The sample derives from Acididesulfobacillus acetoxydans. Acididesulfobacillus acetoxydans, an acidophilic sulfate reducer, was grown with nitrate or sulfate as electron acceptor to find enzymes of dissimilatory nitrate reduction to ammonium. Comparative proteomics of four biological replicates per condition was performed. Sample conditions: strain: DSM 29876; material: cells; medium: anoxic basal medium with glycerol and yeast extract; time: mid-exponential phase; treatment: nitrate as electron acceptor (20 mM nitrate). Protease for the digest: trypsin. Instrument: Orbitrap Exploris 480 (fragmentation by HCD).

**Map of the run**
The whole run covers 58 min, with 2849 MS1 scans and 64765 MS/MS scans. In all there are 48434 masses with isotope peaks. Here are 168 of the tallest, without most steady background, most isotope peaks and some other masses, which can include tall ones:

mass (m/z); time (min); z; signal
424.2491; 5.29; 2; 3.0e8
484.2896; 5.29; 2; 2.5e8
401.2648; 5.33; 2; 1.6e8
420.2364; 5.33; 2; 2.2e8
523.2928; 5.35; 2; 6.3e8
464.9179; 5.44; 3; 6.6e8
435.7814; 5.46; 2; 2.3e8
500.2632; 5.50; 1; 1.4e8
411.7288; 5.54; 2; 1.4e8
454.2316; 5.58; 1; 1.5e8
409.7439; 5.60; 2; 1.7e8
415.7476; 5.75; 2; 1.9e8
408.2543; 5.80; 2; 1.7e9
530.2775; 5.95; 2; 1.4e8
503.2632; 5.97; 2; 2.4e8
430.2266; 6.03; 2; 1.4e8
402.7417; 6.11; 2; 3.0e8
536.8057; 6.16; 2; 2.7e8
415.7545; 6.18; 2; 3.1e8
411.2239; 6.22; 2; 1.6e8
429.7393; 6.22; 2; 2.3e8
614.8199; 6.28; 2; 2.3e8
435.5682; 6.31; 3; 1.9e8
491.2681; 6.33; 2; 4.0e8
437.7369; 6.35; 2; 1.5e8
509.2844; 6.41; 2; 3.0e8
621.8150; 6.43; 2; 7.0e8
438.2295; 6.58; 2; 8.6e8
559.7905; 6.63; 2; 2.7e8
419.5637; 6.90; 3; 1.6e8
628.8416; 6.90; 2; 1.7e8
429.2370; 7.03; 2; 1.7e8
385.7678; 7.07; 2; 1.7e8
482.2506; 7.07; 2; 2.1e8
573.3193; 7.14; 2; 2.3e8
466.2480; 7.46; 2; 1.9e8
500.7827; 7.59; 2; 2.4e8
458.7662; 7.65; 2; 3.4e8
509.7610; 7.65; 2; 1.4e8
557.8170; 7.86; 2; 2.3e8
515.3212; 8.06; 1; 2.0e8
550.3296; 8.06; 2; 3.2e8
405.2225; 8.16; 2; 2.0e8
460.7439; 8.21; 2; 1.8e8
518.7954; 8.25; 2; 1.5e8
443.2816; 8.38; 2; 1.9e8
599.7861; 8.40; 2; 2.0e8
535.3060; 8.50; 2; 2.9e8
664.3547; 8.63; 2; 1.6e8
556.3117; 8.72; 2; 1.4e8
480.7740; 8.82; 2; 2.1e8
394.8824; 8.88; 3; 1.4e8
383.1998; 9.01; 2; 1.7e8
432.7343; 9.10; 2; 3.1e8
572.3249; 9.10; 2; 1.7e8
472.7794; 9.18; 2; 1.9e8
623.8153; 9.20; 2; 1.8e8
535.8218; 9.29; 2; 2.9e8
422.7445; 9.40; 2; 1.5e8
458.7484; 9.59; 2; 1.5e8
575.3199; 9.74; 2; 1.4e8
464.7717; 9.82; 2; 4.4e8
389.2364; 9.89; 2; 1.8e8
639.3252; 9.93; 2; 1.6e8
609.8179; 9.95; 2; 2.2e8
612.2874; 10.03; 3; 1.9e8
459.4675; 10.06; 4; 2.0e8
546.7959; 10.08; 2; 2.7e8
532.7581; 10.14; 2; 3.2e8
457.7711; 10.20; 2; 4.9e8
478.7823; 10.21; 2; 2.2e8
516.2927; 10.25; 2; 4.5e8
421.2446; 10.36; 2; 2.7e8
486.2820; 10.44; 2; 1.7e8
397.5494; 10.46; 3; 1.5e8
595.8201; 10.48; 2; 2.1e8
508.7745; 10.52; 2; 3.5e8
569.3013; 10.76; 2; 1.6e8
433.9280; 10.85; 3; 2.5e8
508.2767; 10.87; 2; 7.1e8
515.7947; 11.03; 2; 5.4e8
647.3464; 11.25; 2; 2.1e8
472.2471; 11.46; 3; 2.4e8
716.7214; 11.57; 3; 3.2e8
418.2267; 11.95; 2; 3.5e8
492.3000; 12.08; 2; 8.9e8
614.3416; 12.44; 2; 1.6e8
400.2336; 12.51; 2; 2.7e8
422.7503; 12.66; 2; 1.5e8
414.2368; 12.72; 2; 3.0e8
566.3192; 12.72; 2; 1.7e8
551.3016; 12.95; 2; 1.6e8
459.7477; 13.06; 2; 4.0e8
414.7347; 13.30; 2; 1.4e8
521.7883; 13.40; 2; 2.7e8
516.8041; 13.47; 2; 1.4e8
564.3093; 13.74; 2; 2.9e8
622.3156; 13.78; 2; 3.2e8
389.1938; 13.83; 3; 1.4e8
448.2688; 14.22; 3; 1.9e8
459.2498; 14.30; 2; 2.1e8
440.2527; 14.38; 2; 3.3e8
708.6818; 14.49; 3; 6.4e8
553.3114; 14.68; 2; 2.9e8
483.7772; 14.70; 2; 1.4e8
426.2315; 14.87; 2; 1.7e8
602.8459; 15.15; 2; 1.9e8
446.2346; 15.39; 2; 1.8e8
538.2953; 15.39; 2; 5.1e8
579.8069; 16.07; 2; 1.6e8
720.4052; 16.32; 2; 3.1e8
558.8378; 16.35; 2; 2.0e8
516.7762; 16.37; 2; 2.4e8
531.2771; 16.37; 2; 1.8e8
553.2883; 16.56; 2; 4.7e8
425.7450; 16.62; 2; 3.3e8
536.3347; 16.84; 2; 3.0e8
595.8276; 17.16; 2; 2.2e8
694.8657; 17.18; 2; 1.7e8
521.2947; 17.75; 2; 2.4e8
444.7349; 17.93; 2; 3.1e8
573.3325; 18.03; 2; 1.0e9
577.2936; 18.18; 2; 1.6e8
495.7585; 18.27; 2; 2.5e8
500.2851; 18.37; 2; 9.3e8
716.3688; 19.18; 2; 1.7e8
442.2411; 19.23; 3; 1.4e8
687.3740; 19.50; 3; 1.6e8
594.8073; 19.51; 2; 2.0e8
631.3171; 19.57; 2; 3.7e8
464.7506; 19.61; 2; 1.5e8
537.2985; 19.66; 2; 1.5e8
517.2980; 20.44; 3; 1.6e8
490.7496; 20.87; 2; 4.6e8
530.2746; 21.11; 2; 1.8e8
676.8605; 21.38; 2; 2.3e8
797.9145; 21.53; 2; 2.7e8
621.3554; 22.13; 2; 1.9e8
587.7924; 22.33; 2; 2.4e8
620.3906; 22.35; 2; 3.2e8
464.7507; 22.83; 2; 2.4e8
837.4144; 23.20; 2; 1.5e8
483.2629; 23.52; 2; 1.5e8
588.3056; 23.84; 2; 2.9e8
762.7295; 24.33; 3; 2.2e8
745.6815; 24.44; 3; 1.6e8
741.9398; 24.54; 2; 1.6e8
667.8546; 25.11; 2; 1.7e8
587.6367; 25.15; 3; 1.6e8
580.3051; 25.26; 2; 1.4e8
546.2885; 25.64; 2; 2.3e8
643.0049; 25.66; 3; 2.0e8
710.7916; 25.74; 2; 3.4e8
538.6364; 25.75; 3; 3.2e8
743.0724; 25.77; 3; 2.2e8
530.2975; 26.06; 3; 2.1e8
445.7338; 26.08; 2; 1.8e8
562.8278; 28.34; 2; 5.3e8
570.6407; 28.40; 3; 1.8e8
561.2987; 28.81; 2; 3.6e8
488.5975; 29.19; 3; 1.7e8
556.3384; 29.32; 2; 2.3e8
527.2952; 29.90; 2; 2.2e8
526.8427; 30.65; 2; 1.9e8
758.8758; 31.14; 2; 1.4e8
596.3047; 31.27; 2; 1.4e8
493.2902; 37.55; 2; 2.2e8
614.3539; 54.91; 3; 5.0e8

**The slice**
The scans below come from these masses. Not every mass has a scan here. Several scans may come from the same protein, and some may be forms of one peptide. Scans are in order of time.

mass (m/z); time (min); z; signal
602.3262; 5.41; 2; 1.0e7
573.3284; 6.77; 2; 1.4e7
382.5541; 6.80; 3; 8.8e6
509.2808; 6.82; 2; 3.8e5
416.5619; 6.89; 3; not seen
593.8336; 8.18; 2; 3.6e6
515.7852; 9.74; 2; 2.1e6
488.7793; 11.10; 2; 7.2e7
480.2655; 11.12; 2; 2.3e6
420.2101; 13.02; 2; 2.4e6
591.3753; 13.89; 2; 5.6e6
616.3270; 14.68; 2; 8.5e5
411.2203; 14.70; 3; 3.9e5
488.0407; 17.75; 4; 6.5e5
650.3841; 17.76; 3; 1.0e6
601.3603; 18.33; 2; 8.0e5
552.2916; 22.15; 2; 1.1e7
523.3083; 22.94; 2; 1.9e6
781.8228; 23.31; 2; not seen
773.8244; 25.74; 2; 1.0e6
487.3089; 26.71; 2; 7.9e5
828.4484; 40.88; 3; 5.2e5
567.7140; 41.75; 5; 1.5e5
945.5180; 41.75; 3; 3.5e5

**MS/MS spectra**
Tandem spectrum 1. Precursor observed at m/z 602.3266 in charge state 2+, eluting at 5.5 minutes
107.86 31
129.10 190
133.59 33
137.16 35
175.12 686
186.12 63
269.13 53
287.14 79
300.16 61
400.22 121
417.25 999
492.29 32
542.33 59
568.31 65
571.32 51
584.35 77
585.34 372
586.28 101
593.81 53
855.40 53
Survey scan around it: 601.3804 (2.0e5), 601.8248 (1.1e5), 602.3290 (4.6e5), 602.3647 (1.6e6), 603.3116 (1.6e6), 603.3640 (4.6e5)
Matches: unassigned

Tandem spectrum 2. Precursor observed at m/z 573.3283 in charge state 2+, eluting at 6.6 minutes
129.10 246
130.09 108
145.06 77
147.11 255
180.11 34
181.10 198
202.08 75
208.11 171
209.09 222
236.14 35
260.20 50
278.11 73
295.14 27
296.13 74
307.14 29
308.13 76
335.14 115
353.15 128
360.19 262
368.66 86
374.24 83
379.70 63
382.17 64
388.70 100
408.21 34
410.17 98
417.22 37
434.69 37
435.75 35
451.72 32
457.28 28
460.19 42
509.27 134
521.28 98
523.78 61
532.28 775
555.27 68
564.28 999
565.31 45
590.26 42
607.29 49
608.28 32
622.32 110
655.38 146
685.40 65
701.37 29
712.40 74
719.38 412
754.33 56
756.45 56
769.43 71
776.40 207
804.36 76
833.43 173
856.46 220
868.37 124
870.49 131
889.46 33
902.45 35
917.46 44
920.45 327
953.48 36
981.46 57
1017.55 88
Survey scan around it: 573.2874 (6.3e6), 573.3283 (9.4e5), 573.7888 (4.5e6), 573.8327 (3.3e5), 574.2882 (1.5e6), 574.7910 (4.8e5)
Matches:
- KFNAGEKVPR, probable, 90%
Assigned peaks: b7-NH3^2 = 379.70, y8^2 = 435.75, y9^2 = 509.27, y6 = 685.40, y7 = 756.45, b8-H2O = 856.46, y8 = 870.49, y9 = 1017.55
Probable second peptide in the scan: QPSGGPTM[Oxidation]NIK (2+), giving y1 = 147.11, y2 = 260.20, y3 = 374.24, y4 = 521.28, y5 = 622.32, y6 = 719.38, y7 = 776.40, y8 = 833.43, y9 = 920.45

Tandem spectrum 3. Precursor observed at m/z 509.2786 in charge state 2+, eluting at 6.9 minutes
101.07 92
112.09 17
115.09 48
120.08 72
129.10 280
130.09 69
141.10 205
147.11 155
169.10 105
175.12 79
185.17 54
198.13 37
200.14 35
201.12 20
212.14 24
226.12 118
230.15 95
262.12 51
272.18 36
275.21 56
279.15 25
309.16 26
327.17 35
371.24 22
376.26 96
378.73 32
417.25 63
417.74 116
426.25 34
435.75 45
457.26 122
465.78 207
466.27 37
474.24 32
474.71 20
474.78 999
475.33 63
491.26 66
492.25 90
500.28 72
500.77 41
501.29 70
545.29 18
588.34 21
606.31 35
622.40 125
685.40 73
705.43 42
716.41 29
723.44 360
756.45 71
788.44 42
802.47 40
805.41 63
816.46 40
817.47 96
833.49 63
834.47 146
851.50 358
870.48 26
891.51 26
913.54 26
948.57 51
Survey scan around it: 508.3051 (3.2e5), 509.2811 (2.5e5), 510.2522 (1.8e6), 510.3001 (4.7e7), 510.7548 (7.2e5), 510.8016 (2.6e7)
Compared with scan 2, this peptide measures about 128.10 Da lighter. The peaks in common include scan 2's y6, y7, y8 and y8^2.
Matches:
- FNAGEKVPR, probable, 90%
Assigned peaks: immonium R-NH3 = 112.09, immonium F = 120.08, y1 = 175.12, b2 = 262.12, y2 = 272.18, y3 = 371.24, y7^2 = 378.73, y8^2 = 435.75, prec-H2O^2 = 500.28, prec-NH3^2 = 500.77, y6 = 685.40, y7 = 756.45, y8 = 870.48

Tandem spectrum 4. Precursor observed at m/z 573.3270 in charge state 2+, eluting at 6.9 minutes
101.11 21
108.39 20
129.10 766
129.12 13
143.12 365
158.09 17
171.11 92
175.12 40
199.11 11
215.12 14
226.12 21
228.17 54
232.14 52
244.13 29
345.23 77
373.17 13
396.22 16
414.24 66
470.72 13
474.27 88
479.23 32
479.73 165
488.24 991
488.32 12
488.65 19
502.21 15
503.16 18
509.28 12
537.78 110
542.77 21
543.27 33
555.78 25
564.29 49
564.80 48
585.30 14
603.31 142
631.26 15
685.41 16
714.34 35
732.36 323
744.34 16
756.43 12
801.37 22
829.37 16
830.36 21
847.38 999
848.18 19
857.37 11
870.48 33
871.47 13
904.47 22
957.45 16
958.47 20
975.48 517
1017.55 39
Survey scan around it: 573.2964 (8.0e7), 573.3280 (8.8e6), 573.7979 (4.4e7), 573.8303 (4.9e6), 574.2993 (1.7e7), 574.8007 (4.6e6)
Same precursor as scan 2 and at about the same time. Shared peaks include that scan's y6, y7, y8, y9 and y9^2.
Matches:
- KFNAGEKVPR, probable, 90%
Assigned peaks: a1 = 101.11, y1-NH3 = 158.09, y1 = 175.12, y9^2 = 509.28, prec-NH3^2 = 564.80, y6 = 685.41, y7 = 756.43, y8 = 870.48, y9 = 1017.55
Probable second peptide in the scan: AVKDEEEIGR (2+), giving b2 = 171.11, y2 = 232.14, y3 = 345.23, y4 = 474.27, y5 = 603.31, y6 = 732.36, b7 = 801.37, y8 = 975.48

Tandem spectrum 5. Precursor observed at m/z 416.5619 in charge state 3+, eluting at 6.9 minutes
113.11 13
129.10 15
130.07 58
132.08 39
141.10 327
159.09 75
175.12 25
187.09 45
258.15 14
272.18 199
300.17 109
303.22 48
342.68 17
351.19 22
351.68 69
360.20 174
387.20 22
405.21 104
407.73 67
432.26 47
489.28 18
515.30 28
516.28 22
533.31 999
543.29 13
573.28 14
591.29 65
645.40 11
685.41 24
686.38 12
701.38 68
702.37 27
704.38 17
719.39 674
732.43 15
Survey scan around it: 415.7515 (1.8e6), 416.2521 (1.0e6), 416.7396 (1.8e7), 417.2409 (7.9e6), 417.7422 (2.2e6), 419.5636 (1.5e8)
Matches: none found

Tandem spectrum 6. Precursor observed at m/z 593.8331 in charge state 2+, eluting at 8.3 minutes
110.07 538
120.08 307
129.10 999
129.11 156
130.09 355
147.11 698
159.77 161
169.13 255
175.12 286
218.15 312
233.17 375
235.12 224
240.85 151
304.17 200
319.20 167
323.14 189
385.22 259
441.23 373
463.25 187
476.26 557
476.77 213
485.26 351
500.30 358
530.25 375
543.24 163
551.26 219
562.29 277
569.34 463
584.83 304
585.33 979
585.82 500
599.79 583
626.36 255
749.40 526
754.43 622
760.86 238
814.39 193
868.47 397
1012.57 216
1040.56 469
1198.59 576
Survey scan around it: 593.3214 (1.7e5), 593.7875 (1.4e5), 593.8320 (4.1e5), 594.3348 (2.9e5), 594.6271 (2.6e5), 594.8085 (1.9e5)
Matches:
- RIDALGQNTAK, secure, 99%
Assigned peaks: y1-H2O = 129.10, a1 = 129.11, y1-NH3 = 130.09, y1 = 147.11, y2 = 218.15, y3 = 319.20, b3 = 385.22, b9-H2O^2 = 476.26, b9^2 = 485.26, b5 = 569.34, prec-H2O^2 = 584.83, prec-NH3^2 = 585.33, b6 = 626.36, b7 = 754.43, b8 = 868.47, b10 = 1040.56

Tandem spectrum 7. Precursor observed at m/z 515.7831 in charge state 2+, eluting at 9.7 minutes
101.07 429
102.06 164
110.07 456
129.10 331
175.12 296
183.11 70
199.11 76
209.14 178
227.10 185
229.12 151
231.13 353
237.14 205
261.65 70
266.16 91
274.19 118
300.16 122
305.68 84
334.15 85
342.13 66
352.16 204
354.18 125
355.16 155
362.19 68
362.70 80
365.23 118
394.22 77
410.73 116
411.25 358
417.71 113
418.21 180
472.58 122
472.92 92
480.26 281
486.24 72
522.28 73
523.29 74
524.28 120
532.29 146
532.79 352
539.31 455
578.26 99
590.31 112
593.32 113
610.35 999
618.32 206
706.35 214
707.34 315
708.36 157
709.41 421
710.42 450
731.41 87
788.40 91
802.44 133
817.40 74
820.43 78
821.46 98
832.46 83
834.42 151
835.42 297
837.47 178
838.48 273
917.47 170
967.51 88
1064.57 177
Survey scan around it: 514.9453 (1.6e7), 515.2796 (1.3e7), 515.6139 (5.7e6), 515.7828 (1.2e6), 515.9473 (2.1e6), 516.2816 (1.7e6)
Matches:
- IDALGQNTAK, probable, 90%
Assigned peaks: immonium Q = 101.07, y1-H2O = 129.10, b2 = 229.12, b3 = 300.16, y6 = 618.32, y7 = 731.41, y8 = 802.44, y9 = 917.47
Probable second peptide in the scan: KHVDPEQVAQHVR (3+), giving y1 = 175.12, b2 = 266.16, y2 = 274.19, b3 = 365.23, y3 = 411.25, b4 = 480.26, y4 = 539.31, y5 = 610.35, b6 = 706.35, y6 = 709.41, b7 = 834.42, y7 = 837.47

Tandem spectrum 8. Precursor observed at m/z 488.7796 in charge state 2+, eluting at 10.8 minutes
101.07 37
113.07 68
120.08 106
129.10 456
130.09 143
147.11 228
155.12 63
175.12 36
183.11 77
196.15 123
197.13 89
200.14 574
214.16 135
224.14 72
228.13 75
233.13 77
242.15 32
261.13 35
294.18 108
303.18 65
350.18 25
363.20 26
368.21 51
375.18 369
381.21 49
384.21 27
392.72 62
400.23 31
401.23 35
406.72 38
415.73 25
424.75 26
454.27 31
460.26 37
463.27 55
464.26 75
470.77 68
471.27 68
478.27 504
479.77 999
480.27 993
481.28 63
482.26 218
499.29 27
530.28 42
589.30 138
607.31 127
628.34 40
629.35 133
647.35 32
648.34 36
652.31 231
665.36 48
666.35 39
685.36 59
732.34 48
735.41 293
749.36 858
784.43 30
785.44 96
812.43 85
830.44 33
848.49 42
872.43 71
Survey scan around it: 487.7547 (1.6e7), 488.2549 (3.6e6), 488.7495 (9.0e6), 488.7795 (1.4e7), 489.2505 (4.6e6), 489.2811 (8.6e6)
Matches:
- QLKEPSFK, secure, 99%
Assigned peaks: a1 = 101.07, immonium F = 120.08, y1-H2O = 129.10, y1-NH3 = 130.09, y1 = 147.11, a2 = 214.16, b2-H2O = 224.14, b2 = 242.15, y2 = 294.18, y3-H2O = 363.20, y6^2 = 368.21, y3 = 381.21, b7-H2O^2 = 406.72, b7^2 = 415.73, y7^2 = 424.75, y4-H2O = 460.26, y4 = 478.27, prec-H2O^2 = 479.77, prec-NH3^2 = 480.27, b4-H2O = 481.28, b4-NH3 = 482.26, b4 = 499.29, y5-H2O = 589.30, y5 = 607.31, b6-H2O = 665.36, b6-NH3 = 666.35, y6 = 735.41, b7-H2O = 812.43, b7 = 830.44, y7 = 848.49

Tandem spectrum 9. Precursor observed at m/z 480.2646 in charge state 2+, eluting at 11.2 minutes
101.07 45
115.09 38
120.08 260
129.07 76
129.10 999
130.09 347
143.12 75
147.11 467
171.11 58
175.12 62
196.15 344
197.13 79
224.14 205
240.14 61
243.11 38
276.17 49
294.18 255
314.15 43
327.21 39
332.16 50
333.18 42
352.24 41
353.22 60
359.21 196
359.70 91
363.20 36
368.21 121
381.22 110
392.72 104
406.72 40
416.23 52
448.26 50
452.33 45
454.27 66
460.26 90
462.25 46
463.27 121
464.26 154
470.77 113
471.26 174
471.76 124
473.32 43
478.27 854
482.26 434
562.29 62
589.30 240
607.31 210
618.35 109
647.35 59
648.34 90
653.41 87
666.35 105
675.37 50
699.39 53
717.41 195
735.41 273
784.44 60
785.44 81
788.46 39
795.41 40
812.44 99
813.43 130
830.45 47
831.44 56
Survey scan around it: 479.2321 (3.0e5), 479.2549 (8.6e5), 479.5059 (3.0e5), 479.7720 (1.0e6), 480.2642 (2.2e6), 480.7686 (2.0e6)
Compared with scan 8, the neutral mass is about 17.03 Da lighter. Recurring here: scan 8's y1, y2, y3, y4, y5, y6 and y6^2. Moved by the same mass: scan 8's b4 to 482.26.
Matches:
- [Gln->pyro-Glu]-QLKEPSFK, secure, 99%
Assigned peaks: immonium Q = 101.07, immonium F = 120.08, y1-H2O = 129.10, y1-NH3 = 130.09, y1 = 147.11, a2 = 197.13, y2-H2O = 276.17, y2 = 294.18, int PSF-H2O = 314.15, int PSF = 332.16, b3 = 353.22, y3-H2O = 363.20, y6^2 = 368.21, y3 = 381.22, a4 = 454.27, y4-H2O = 460.26, b4-H2O = 464.26, prec-H2O^2 = 471.26, y4 = 478.27, b4 = 482.26, b5-NH3 = 562.29, y5-H2O = 589.30, y5 = 607.31, b6-H2O = 648.34, b6 = 666.35, y6 = 735.41, b7-H2O = 795.41

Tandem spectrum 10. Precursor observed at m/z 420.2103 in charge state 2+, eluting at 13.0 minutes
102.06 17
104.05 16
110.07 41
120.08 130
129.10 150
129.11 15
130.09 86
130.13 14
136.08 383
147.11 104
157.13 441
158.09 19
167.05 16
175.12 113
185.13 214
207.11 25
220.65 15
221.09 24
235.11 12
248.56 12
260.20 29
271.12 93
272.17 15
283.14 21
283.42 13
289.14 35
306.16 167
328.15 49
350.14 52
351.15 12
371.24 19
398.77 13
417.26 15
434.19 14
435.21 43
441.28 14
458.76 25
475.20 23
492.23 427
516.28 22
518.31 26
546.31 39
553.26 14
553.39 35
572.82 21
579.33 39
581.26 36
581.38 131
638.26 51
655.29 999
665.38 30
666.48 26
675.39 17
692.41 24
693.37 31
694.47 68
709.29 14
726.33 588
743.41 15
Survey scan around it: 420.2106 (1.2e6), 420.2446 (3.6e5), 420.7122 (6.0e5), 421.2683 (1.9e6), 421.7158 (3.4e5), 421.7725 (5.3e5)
Matches:
- LAYGEMR, secure, 99%
Assigned peaks: immonium E = 102.06, immonium M = 104.05, immonium R = 129.11, immonium Y = 136.08, a2 = 157.13, y1-NH3 = 158.09, y1 = 175.12, b2 = 185.13, int AY-CO = 207.11, int YG = 221.09, int AY = 235.11, y2-NH3 = 289.14, y2 = 306.16, y5^2 = 328.15, int YGE = 350.14, y3 = 435.21, y4-NH3 = 475.20, y4 = 492.23, y5-NH3 = 638.26, y5 = 655.29, y6 = 726.33

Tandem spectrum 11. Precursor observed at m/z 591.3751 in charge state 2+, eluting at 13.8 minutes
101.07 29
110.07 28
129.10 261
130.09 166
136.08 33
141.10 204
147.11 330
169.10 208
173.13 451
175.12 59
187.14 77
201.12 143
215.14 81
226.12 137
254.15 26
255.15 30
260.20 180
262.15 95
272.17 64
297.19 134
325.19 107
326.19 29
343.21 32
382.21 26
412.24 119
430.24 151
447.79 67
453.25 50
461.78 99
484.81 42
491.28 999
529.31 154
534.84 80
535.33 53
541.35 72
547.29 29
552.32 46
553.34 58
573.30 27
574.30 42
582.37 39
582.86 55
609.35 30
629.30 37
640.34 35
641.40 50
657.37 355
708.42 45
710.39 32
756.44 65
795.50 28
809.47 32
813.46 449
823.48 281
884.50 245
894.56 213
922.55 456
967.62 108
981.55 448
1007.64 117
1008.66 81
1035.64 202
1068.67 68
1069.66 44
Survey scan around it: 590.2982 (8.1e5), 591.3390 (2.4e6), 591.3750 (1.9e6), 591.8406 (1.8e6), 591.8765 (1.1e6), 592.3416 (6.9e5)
Matches:
- LTGLRPGQVIK, secure, 99%
Assigned peaks: immonium Q = 101.07, y1-H2O = 129.10, y1-NH3 = 130.09, y1 = 147.11, a2 = 187.14, b2 = 215.14, b3-H2O = 254.15, y2 = 260.20, int PGQV = 382.21, b8^2 = 412.24, b9^2 = 461.78, b5 = 541.35, prec-H2O^2 = 582.37, prec-NH3^2 = 582.86, y6 = 641.40, b8 = 823.48, a9 = 894.56, b9 = 922.55, y9 = 967.62, a10 = 1007.64, b10 = 1035.64, y10 = 1068.67
Probable second peptide in the scan: TVPAGVQVSAPR (2+), giving y1 = 175.12, b2 = 201.12, y2 = 272.17, y3 = 343.21, y4 = 430.24, y5 = 529.31, y6 = 657.37, y7 = 756.44, y8 = 813.46, y9 = 884.50, y10 = 981.55

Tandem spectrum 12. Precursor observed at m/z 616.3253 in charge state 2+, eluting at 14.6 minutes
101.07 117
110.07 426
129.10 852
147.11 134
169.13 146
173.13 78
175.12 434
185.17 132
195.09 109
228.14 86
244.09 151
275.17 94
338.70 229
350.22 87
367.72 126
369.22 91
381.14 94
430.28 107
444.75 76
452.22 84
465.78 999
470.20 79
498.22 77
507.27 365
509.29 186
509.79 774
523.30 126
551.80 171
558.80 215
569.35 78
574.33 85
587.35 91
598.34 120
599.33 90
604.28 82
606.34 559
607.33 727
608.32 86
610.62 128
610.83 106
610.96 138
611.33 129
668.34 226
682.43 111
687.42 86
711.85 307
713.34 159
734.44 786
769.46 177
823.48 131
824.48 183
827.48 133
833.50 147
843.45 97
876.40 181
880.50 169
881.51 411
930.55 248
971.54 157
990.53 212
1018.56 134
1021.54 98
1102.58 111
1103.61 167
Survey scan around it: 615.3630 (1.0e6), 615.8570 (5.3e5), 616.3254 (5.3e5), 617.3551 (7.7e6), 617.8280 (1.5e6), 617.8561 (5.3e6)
Matches:
- EGDPVKVFNAR, secure, 99%
Assigned peaks: y1 = 175.12, y6^2 = 367.72, b4-H2O = 381.14, y8^2 = 465.78, b5 = 498.22, y4 = 507.27, y9^2 = 523.30, y10^2 = 551.80, y5 = 606.34, y6 = 734.44, y7 = 833.50, y8 = 930.55, y10 = 1102.58
Probable second peptide in the scan: LVHGHIADLVR (2+), giving b3 = 350.22, y7 = 823.48, b8 = 843.45, y8 = 880.50

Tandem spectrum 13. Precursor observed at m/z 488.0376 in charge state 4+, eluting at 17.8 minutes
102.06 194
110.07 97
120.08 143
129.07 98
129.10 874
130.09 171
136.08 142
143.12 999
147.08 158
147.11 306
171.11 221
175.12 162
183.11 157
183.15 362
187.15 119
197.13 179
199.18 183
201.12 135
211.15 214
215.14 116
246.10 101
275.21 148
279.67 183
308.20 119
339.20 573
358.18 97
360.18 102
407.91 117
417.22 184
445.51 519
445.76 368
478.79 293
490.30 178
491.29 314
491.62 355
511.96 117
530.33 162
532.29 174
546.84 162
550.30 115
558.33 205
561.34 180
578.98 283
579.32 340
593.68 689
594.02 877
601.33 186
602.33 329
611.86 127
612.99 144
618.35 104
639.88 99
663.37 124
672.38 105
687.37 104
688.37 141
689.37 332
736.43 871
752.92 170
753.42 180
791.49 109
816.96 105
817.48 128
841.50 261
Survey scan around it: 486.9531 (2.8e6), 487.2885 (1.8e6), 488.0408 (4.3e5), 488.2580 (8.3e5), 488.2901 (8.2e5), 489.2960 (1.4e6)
Matches:
- GLPPLPAHRPLLEGPEKK, probable, 90%
Assigned peaks: immonium E = 102.06, immonium H = 110.07, y1-H2O = 129.10, y1-NH3 = 130.09, a2 = 143.12, y1 = 147.11, b2 = 171.11, y2 = 275.21, y5^2 = 279.67, int LPP = 308.20, y16^4 = 445.51, y16^4 M+1 = 445.76, y13^3 = 491.29, y13^3 M+1 = 491.62, y5 = 558.33, y15^3 = 561.34, y16^3 = 593.68, y16^3 M+1 = 594.02, y6 = 687.37, y13^2 = 736.43, y15^2 = 841.50

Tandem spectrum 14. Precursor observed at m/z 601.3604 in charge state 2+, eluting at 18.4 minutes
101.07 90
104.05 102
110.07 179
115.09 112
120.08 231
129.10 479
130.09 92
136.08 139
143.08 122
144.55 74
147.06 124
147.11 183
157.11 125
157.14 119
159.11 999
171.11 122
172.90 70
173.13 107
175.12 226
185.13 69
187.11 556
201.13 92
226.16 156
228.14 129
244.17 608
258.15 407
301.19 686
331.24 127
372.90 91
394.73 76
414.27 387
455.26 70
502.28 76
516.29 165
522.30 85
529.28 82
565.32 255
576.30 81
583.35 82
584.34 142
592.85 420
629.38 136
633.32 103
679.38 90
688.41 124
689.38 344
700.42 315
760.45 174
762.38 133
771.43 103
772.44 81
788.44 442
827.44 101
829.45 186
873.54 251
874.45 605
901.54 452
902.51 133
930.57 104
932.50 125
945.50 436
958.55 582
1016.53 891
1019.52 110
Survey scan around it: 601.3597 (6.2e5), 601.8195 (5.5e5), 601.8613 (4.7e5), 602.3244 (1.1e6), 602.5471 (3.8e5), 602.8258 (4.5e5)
Matches:
- RFSGGALVLGPK, secure, 99%
Assigned peaks: immonium F = 120.08, y1-H2O = 129.10, y1-NH3 = 130.09, y1 = 147.11, y2-H2O = 226.16, y2 = 244.17, y3 = 301.19, b8^2 = 394.73, y4 = 414.27, b6 = 576.30, prec-NH3^2 = 592.85, b7 = 689.38, a8 = 760.45, b8-NH3 = 771.43, b8 = 788.44, a9 = 873.54, b9 = 901.54, b10 = 958.55

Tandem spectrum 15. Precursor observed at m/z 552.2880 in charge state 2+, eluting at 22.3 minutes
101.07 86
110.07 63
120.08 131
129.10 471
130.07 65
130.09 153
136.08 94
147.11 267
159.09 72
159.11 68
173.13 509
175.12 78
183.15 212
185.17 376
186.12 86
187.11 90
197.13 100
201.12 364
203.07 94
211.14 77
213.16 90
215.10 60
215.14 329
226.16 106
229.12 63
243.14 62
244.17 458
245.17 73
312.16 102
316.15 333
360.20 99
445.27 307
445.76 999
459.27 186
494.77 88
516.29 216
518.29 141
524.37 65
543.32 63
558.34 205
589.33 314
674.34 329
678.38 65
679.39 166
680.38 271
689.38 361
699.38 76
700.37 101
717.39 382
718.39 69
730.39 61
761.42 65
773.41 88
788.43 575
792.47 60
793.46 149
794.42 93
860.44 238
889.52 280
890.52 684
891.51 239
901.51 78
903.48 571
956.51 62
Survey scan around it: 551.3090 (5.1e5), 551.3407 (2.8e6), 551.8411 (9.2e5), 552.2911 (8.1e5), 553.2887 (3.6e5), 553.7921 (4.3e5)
Matches:
- SDLAQALTER, probable, 90%
Assigned peaks: immonium Q = 101.07, y1 = 175.12, b2 = 203.07, b3 = 316.15, y4 = 518.29, y5 = 589.33, b7 = 699.38, y6-NH3 = 700.37, y6 = 717.39, y7 = 788.43, y8 = 901.51

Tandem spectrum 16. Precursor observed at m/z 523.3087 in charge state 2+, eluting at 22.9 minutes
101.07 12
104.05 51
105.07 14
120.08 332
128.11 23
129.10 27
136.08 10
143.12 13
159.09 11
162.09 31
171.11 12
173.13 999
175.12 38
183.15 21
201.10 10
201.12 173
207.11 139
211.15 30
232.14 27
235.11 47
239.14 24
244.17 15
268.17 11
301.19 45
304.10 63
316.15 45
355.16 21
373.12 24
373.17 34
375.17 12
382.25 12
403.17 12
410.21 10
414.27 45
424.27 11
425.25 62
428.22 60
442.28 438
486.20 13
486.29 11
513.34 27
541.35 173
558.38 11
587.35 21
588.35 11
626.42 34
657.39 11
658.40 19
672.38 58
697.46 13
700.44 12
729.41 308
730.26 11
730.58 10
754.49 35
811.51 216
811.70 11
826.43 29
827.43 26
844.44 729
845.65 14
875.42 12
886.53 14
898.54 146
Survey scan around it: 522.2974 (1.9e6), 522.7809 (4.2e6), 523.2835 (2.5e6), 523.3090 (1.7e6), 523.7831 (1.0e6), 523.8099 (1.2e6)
Relative to scan 14, this peptide measures about 156.10 Da lighter. Recurring here: that scan's y2, y3 and y4.
Matches:
- FSGGALVLGPK, secure, 99%
Assigned peaks: immonium F = 120.08, y1-H2O = 129.10, a2 = 207.11, b2 = 235.11, y2 = 244.17, int LGP = 268.17, y3 = 301.19, y4 = 414.27, y5 = 513.34, y6 = 626.42, y7 = 697.46, y8 = 754.49, y9 = 811.51, y10 = 898.54
Probable second peptide in the scan: SIDGMVPIGR (2+), giving y1 = 175.12, b2 = 201.12, y2 = 232.14, b3 = 316.15, b4 = 373.17, y4 = 442.28, y5 = 541.35, y6 = 672.38, y7 = 729.41, y8 = 844.44

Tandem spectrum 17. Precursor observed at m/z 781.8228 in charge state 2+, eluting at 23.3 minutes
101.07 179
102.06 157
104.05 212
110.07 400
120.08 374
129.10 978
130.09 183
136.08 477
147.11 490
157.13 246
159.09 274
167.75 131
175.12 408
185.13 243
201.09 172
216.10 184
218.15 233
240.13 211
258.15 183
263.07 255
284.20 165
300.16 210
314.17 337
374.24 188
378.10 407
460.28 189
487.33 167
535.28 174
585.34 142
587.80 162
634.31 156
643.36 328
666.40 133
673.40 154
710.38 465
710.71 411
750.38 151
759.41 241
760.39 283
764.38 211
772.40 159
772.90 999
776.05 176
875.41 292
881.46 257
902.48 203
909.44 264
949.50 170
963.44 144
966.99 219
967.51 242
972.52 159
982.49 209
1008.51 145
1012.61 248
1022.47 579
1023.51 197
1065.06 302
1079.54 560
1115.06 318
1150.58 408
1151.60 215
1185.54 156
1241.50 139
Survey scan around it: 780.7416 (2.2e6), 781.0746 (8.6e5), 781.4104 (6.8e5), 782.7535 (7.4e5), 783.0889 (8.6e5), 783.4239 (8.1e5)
Matches:
- M[Oxidation]DDYFDNADAIEK, secure, 99%
Assigned peaks: immonium E = 102.06, immonium M = 104.05, immonium F = 120.08, y1-H2O = 129.10, y1-NH3 = 130.09, immonium Y = 136.08, y1 = 147.11, y2-H2O = 258.15, b2 = 263.07, int DAI = 300.16, int AIE = 314.17, b3 = 378.10, y4 = 460.28, y7 = 760.39, y8 = 875.41, y9 = 1022.47, y10 = 1185.54

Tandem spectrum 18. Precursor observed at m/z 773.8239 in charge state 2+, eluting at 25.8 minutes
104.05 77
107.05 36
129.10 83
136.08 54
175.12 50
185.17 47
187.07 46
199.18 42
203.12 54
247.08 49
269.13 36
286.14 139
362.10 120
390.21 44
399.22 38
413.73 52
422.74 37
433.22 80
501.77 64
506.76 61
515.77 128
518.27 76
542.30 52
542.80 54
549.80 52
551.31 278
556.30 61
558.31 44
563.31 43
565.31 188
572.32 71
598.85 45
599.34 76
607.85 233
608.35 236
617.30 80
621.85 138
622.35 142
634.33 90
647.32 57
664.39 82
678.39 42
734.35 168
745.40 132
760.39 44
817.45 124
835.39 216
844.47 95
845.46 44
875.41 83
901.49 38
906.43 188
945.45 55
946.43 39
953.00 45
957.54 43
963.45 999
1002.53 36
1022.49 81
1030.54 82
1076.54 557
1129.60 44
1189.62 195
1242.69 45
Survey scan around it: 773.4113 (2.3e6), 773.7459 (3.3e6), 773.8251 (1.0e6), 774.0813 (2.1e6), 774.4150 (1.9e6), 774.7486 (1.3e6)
Relative to scan 17, the neutral mass is about 16.00 Da lighter. The peaks in common include scan 17's y7, y8 and y9. Shifted by that mass: that scan's b2 to 247.08, b3 to 362.10.
Matches:
- MDDYFDNADAIEK, probable, 90%
Assigned peaks: immonium M = 104.05, y1-H2O = 129.10, immonium Y = 136.08, b2 = 247.08, b3 = 362.10, y7 = 760.39, y8 = 875.41, y9 = 1022.49
Probable second peptide in the scan: ERFPSKVGEVILGATSEQGGTR (3+), giving y1 = 175.12, y4 = 390.21, b3 = 433.22, y5 = 518.27, b5 = 617.30, y7 = 734.35, b6 = 745.40, y8 = 835.39, b7 = 844.47, b8 = 901.49, y9 = 906.43, y10 = 963.45, b9 = 1030.54, y11 = 1076.54, b10 = 1129.60, y12 = 1189.62, b11 = 1242.69

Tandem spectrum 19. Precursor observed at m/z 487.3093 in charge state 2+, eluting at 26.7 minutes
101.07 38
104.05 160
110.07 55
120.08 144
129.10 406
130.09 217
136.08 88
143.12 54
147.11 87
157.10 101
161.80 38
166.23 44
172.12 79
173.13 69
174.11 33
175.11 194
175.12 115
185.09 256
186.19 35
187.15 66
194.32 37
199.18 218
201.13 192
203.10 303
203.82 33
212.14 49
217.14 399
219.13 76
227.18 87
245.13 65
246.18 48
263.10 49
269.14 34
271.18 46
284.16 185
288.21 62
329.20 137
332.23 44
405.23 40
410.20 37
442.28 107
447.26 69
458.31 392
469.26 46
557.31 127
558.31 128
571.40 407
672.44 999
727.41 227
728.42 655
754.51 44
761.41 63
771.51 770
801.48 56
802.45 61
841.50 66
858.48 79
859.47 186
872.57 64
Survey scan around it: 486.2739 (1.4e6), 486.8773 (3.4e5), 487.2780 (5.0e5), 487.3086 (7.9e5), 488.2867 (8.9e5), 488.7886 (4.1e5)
Matches:
- TTVTLGLLR, secure, 99%
Assigned peaks: int TV-CO = 173.13, a2 = 175.11, y1 = 175.12, b2-H2O = 185.09, int LL-CO = 199.18, int TV = 201.13, b2 = 203.10, int LL = 227.18, y2-NH3 = 271.18, b3-H2O = 284.16, y2 = 288.21, y4 = 458.31, y5 = 571.40, y6 = 672.44, y7 = 771.51

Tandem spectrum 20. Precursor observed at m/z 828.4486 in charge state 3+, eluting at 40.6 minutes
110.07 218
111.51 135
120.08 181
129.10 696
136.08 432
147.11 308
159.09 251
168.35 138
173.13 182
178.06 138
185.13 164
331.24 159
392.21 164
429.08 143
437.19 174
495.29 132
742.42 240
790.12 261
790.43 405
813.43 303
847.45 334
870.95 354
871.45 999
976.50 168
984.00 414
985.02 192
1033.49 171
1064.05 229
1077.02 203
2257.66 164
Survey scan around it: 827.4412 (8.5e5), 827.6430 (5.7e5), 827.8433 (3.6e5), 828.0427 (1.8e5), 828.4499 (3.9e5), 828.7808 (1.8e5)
Matches:
- DLRSDLAQALTERVGDPQWLAK isolated at M+1, uncertain, 60%
Assigned peaks: y1-H2O = 129.10, y1 = 147.11, immonium W = 159.09, y3 = 331.24, y6 = 742.42, b15^2 = 813.43, y15-H2O^2 = 847.45, b16^2 = 870.95, b16^2 M+1 = 871.45

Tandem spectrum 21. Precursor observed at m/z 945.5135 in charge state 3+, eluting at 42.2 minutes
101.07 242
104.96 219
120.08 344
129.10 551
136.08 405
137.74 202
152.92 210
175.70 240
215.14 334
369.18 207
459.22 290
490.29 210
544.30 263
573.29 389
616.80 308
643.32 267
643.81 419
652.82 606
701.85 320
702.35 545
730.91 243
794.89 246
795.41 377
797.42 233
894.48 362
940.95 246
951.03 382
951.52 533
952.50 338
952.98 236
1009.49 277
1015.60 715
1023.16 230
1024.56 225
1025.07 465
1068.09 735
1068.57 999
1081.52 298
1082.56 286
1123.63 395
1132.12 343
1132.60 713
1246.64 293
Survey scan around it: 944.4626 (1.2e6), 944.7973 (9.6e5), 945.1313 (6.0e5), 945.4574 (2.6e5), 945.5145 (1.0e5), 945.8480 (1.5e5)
Matches:
- LTEDLQSFLQEATGSAKPGYVTIPIR, probable, 90%
Assigned peaks: immonium Q = 101.07, immonium F = 120.08, immonium Y = 136.08, b2 = 215.14, b4 = 459.22, y17^2 = 894.48, y18^2 = 951.03, y9 = 1015.60, y19^2 = 1024.56, y20^2 = 1068.09, y21^2 = 1132.12

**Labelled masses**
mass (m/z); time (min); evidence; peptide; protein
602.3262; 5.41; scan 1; unlabelled; -
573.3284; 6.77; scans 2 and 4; KFNAGEKVPR; efp
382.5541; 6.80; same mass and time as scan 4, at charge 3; KFNAGEKVPR; efp
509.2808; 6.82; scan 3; FNAGEKVPR; efp
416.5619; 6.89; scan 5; unlabelled; -
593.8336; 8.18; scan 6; RIDALGQNTAK; Stage 0 sporulation protein A homolog (A0A8S0WW72)
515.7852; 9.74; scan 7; IDALGQNTAK; Stage 0 sporulation protein A homolog (A0A8S0WW72)
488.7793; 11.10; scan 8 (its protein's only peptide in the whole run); QLKEPSFK; rpsZ (rests on one peptide)
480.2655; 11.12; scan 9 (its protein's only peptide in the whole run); [Gln->pyro-Glu]-QLKEPSFK; rpsZ (rests on one peptide)
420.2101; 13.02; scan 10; LAYGEMR; Dimethyl sulfoxide reductase DmsA (A0A8S0XWP5)
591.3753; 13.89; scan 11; LTGLRPGQVIK; Dimethyl sulfoxide reductase DmsA (A0A8S0XWP5)
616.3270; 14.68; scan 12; EGDPVKVFNAR; Dimethyl sulfoxide reductase DmsA (A0A8S0XWP5)
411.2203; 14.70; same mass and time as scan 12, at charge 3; EGDPVKVFNAR; Dimethyl sulfoxide reductase DmsA (A0A8S0XWP5)
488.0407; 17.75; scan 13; GLPPLPAHRPLLEGPEKK; Dimethyl sulfoxide reductase DmsA (A0A8S0XWP5)
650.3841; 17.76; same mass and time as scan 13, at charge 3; GLPPLPAHRPLLEGPEKK; Dimethyl sulfoxide reductase DmsA (A0A8S0XWP5)
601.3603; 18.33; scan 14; RFSGGALVLGPK; Carbon-nitrogen hydrolase domain protein (A0A8S0WW44)
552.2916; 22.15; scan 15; SDLAQALTER; YtxH-like protein (A0A8S0XV74)
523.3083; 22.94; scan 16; FSGGALVLGPK; Carbon-nitrogen hydrolase domain protein (A0A8S0WW44)
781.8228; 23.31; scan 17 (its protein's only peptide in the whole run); M[Oxidation]DDYFDNADAIEK; Carboxymuconolactone decarboxylase protein (A0A8S0WWN6) (rests on one peptide)
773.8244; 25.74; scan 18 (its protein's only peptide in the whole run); MDDYFDNADAIEK; Carboxymuconolactone decarboxylase protein (A0A8S0WWN6) (rests on one peptide)
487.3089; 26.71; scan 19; TTVTLGLLR; cbiA
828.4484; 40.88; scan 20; DLRSDLAQALTERVGDPQWLAK isolated at M+1 (uncertain); YtxH-like protein (A0A8S0XV74), if the peptide is right
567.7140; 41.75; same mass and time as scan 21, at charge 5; LTEDLQSFLQEATGSAKPGYVTIPIR; YtxH-like protein (A0A8S0XV74)
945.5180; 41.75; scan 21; LTEDLQSFLQEATGSAKPGYVTIPIR; YtxH-like protein (A0A8S0XV74)

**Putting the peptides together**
- Scans 2, 3 and 4: 2 peptides of Elongation factor P (efp, A0A8S0WZS4). These scans cover residues 53-62 of its 185 residues.
- Scans 6 and 7: 2 peptides of Stage 0 sporulation protein A homolog (DEACI_0731, A0A8S0WW72). These scans cover residues 123-133 of its 232 residues.
- Scans 10, 11, 12 and 13: 4 peptides of Dimethyl sulfoxide reductase DmsA (DEACI_1820, A0A8S0XWP5). These scans cover residues 148-154, 267-277, 538-555 and 604-614 of its 676 residues.
- Scans 14 and 16: 2 peptides of Carbon-nitrogen hydrolase domain protein (DEACI_0680, A0A8S0WW44). These scans cover residues 211-222 of its 284 residues.
- Scans 15 and 21: 2 peptides of YtxH-like protein (DEACI_0706, A0A8S0XV74). These scans cover residues 40-49 and 62-87 of its 99 residues. Scan 20 may belong here too.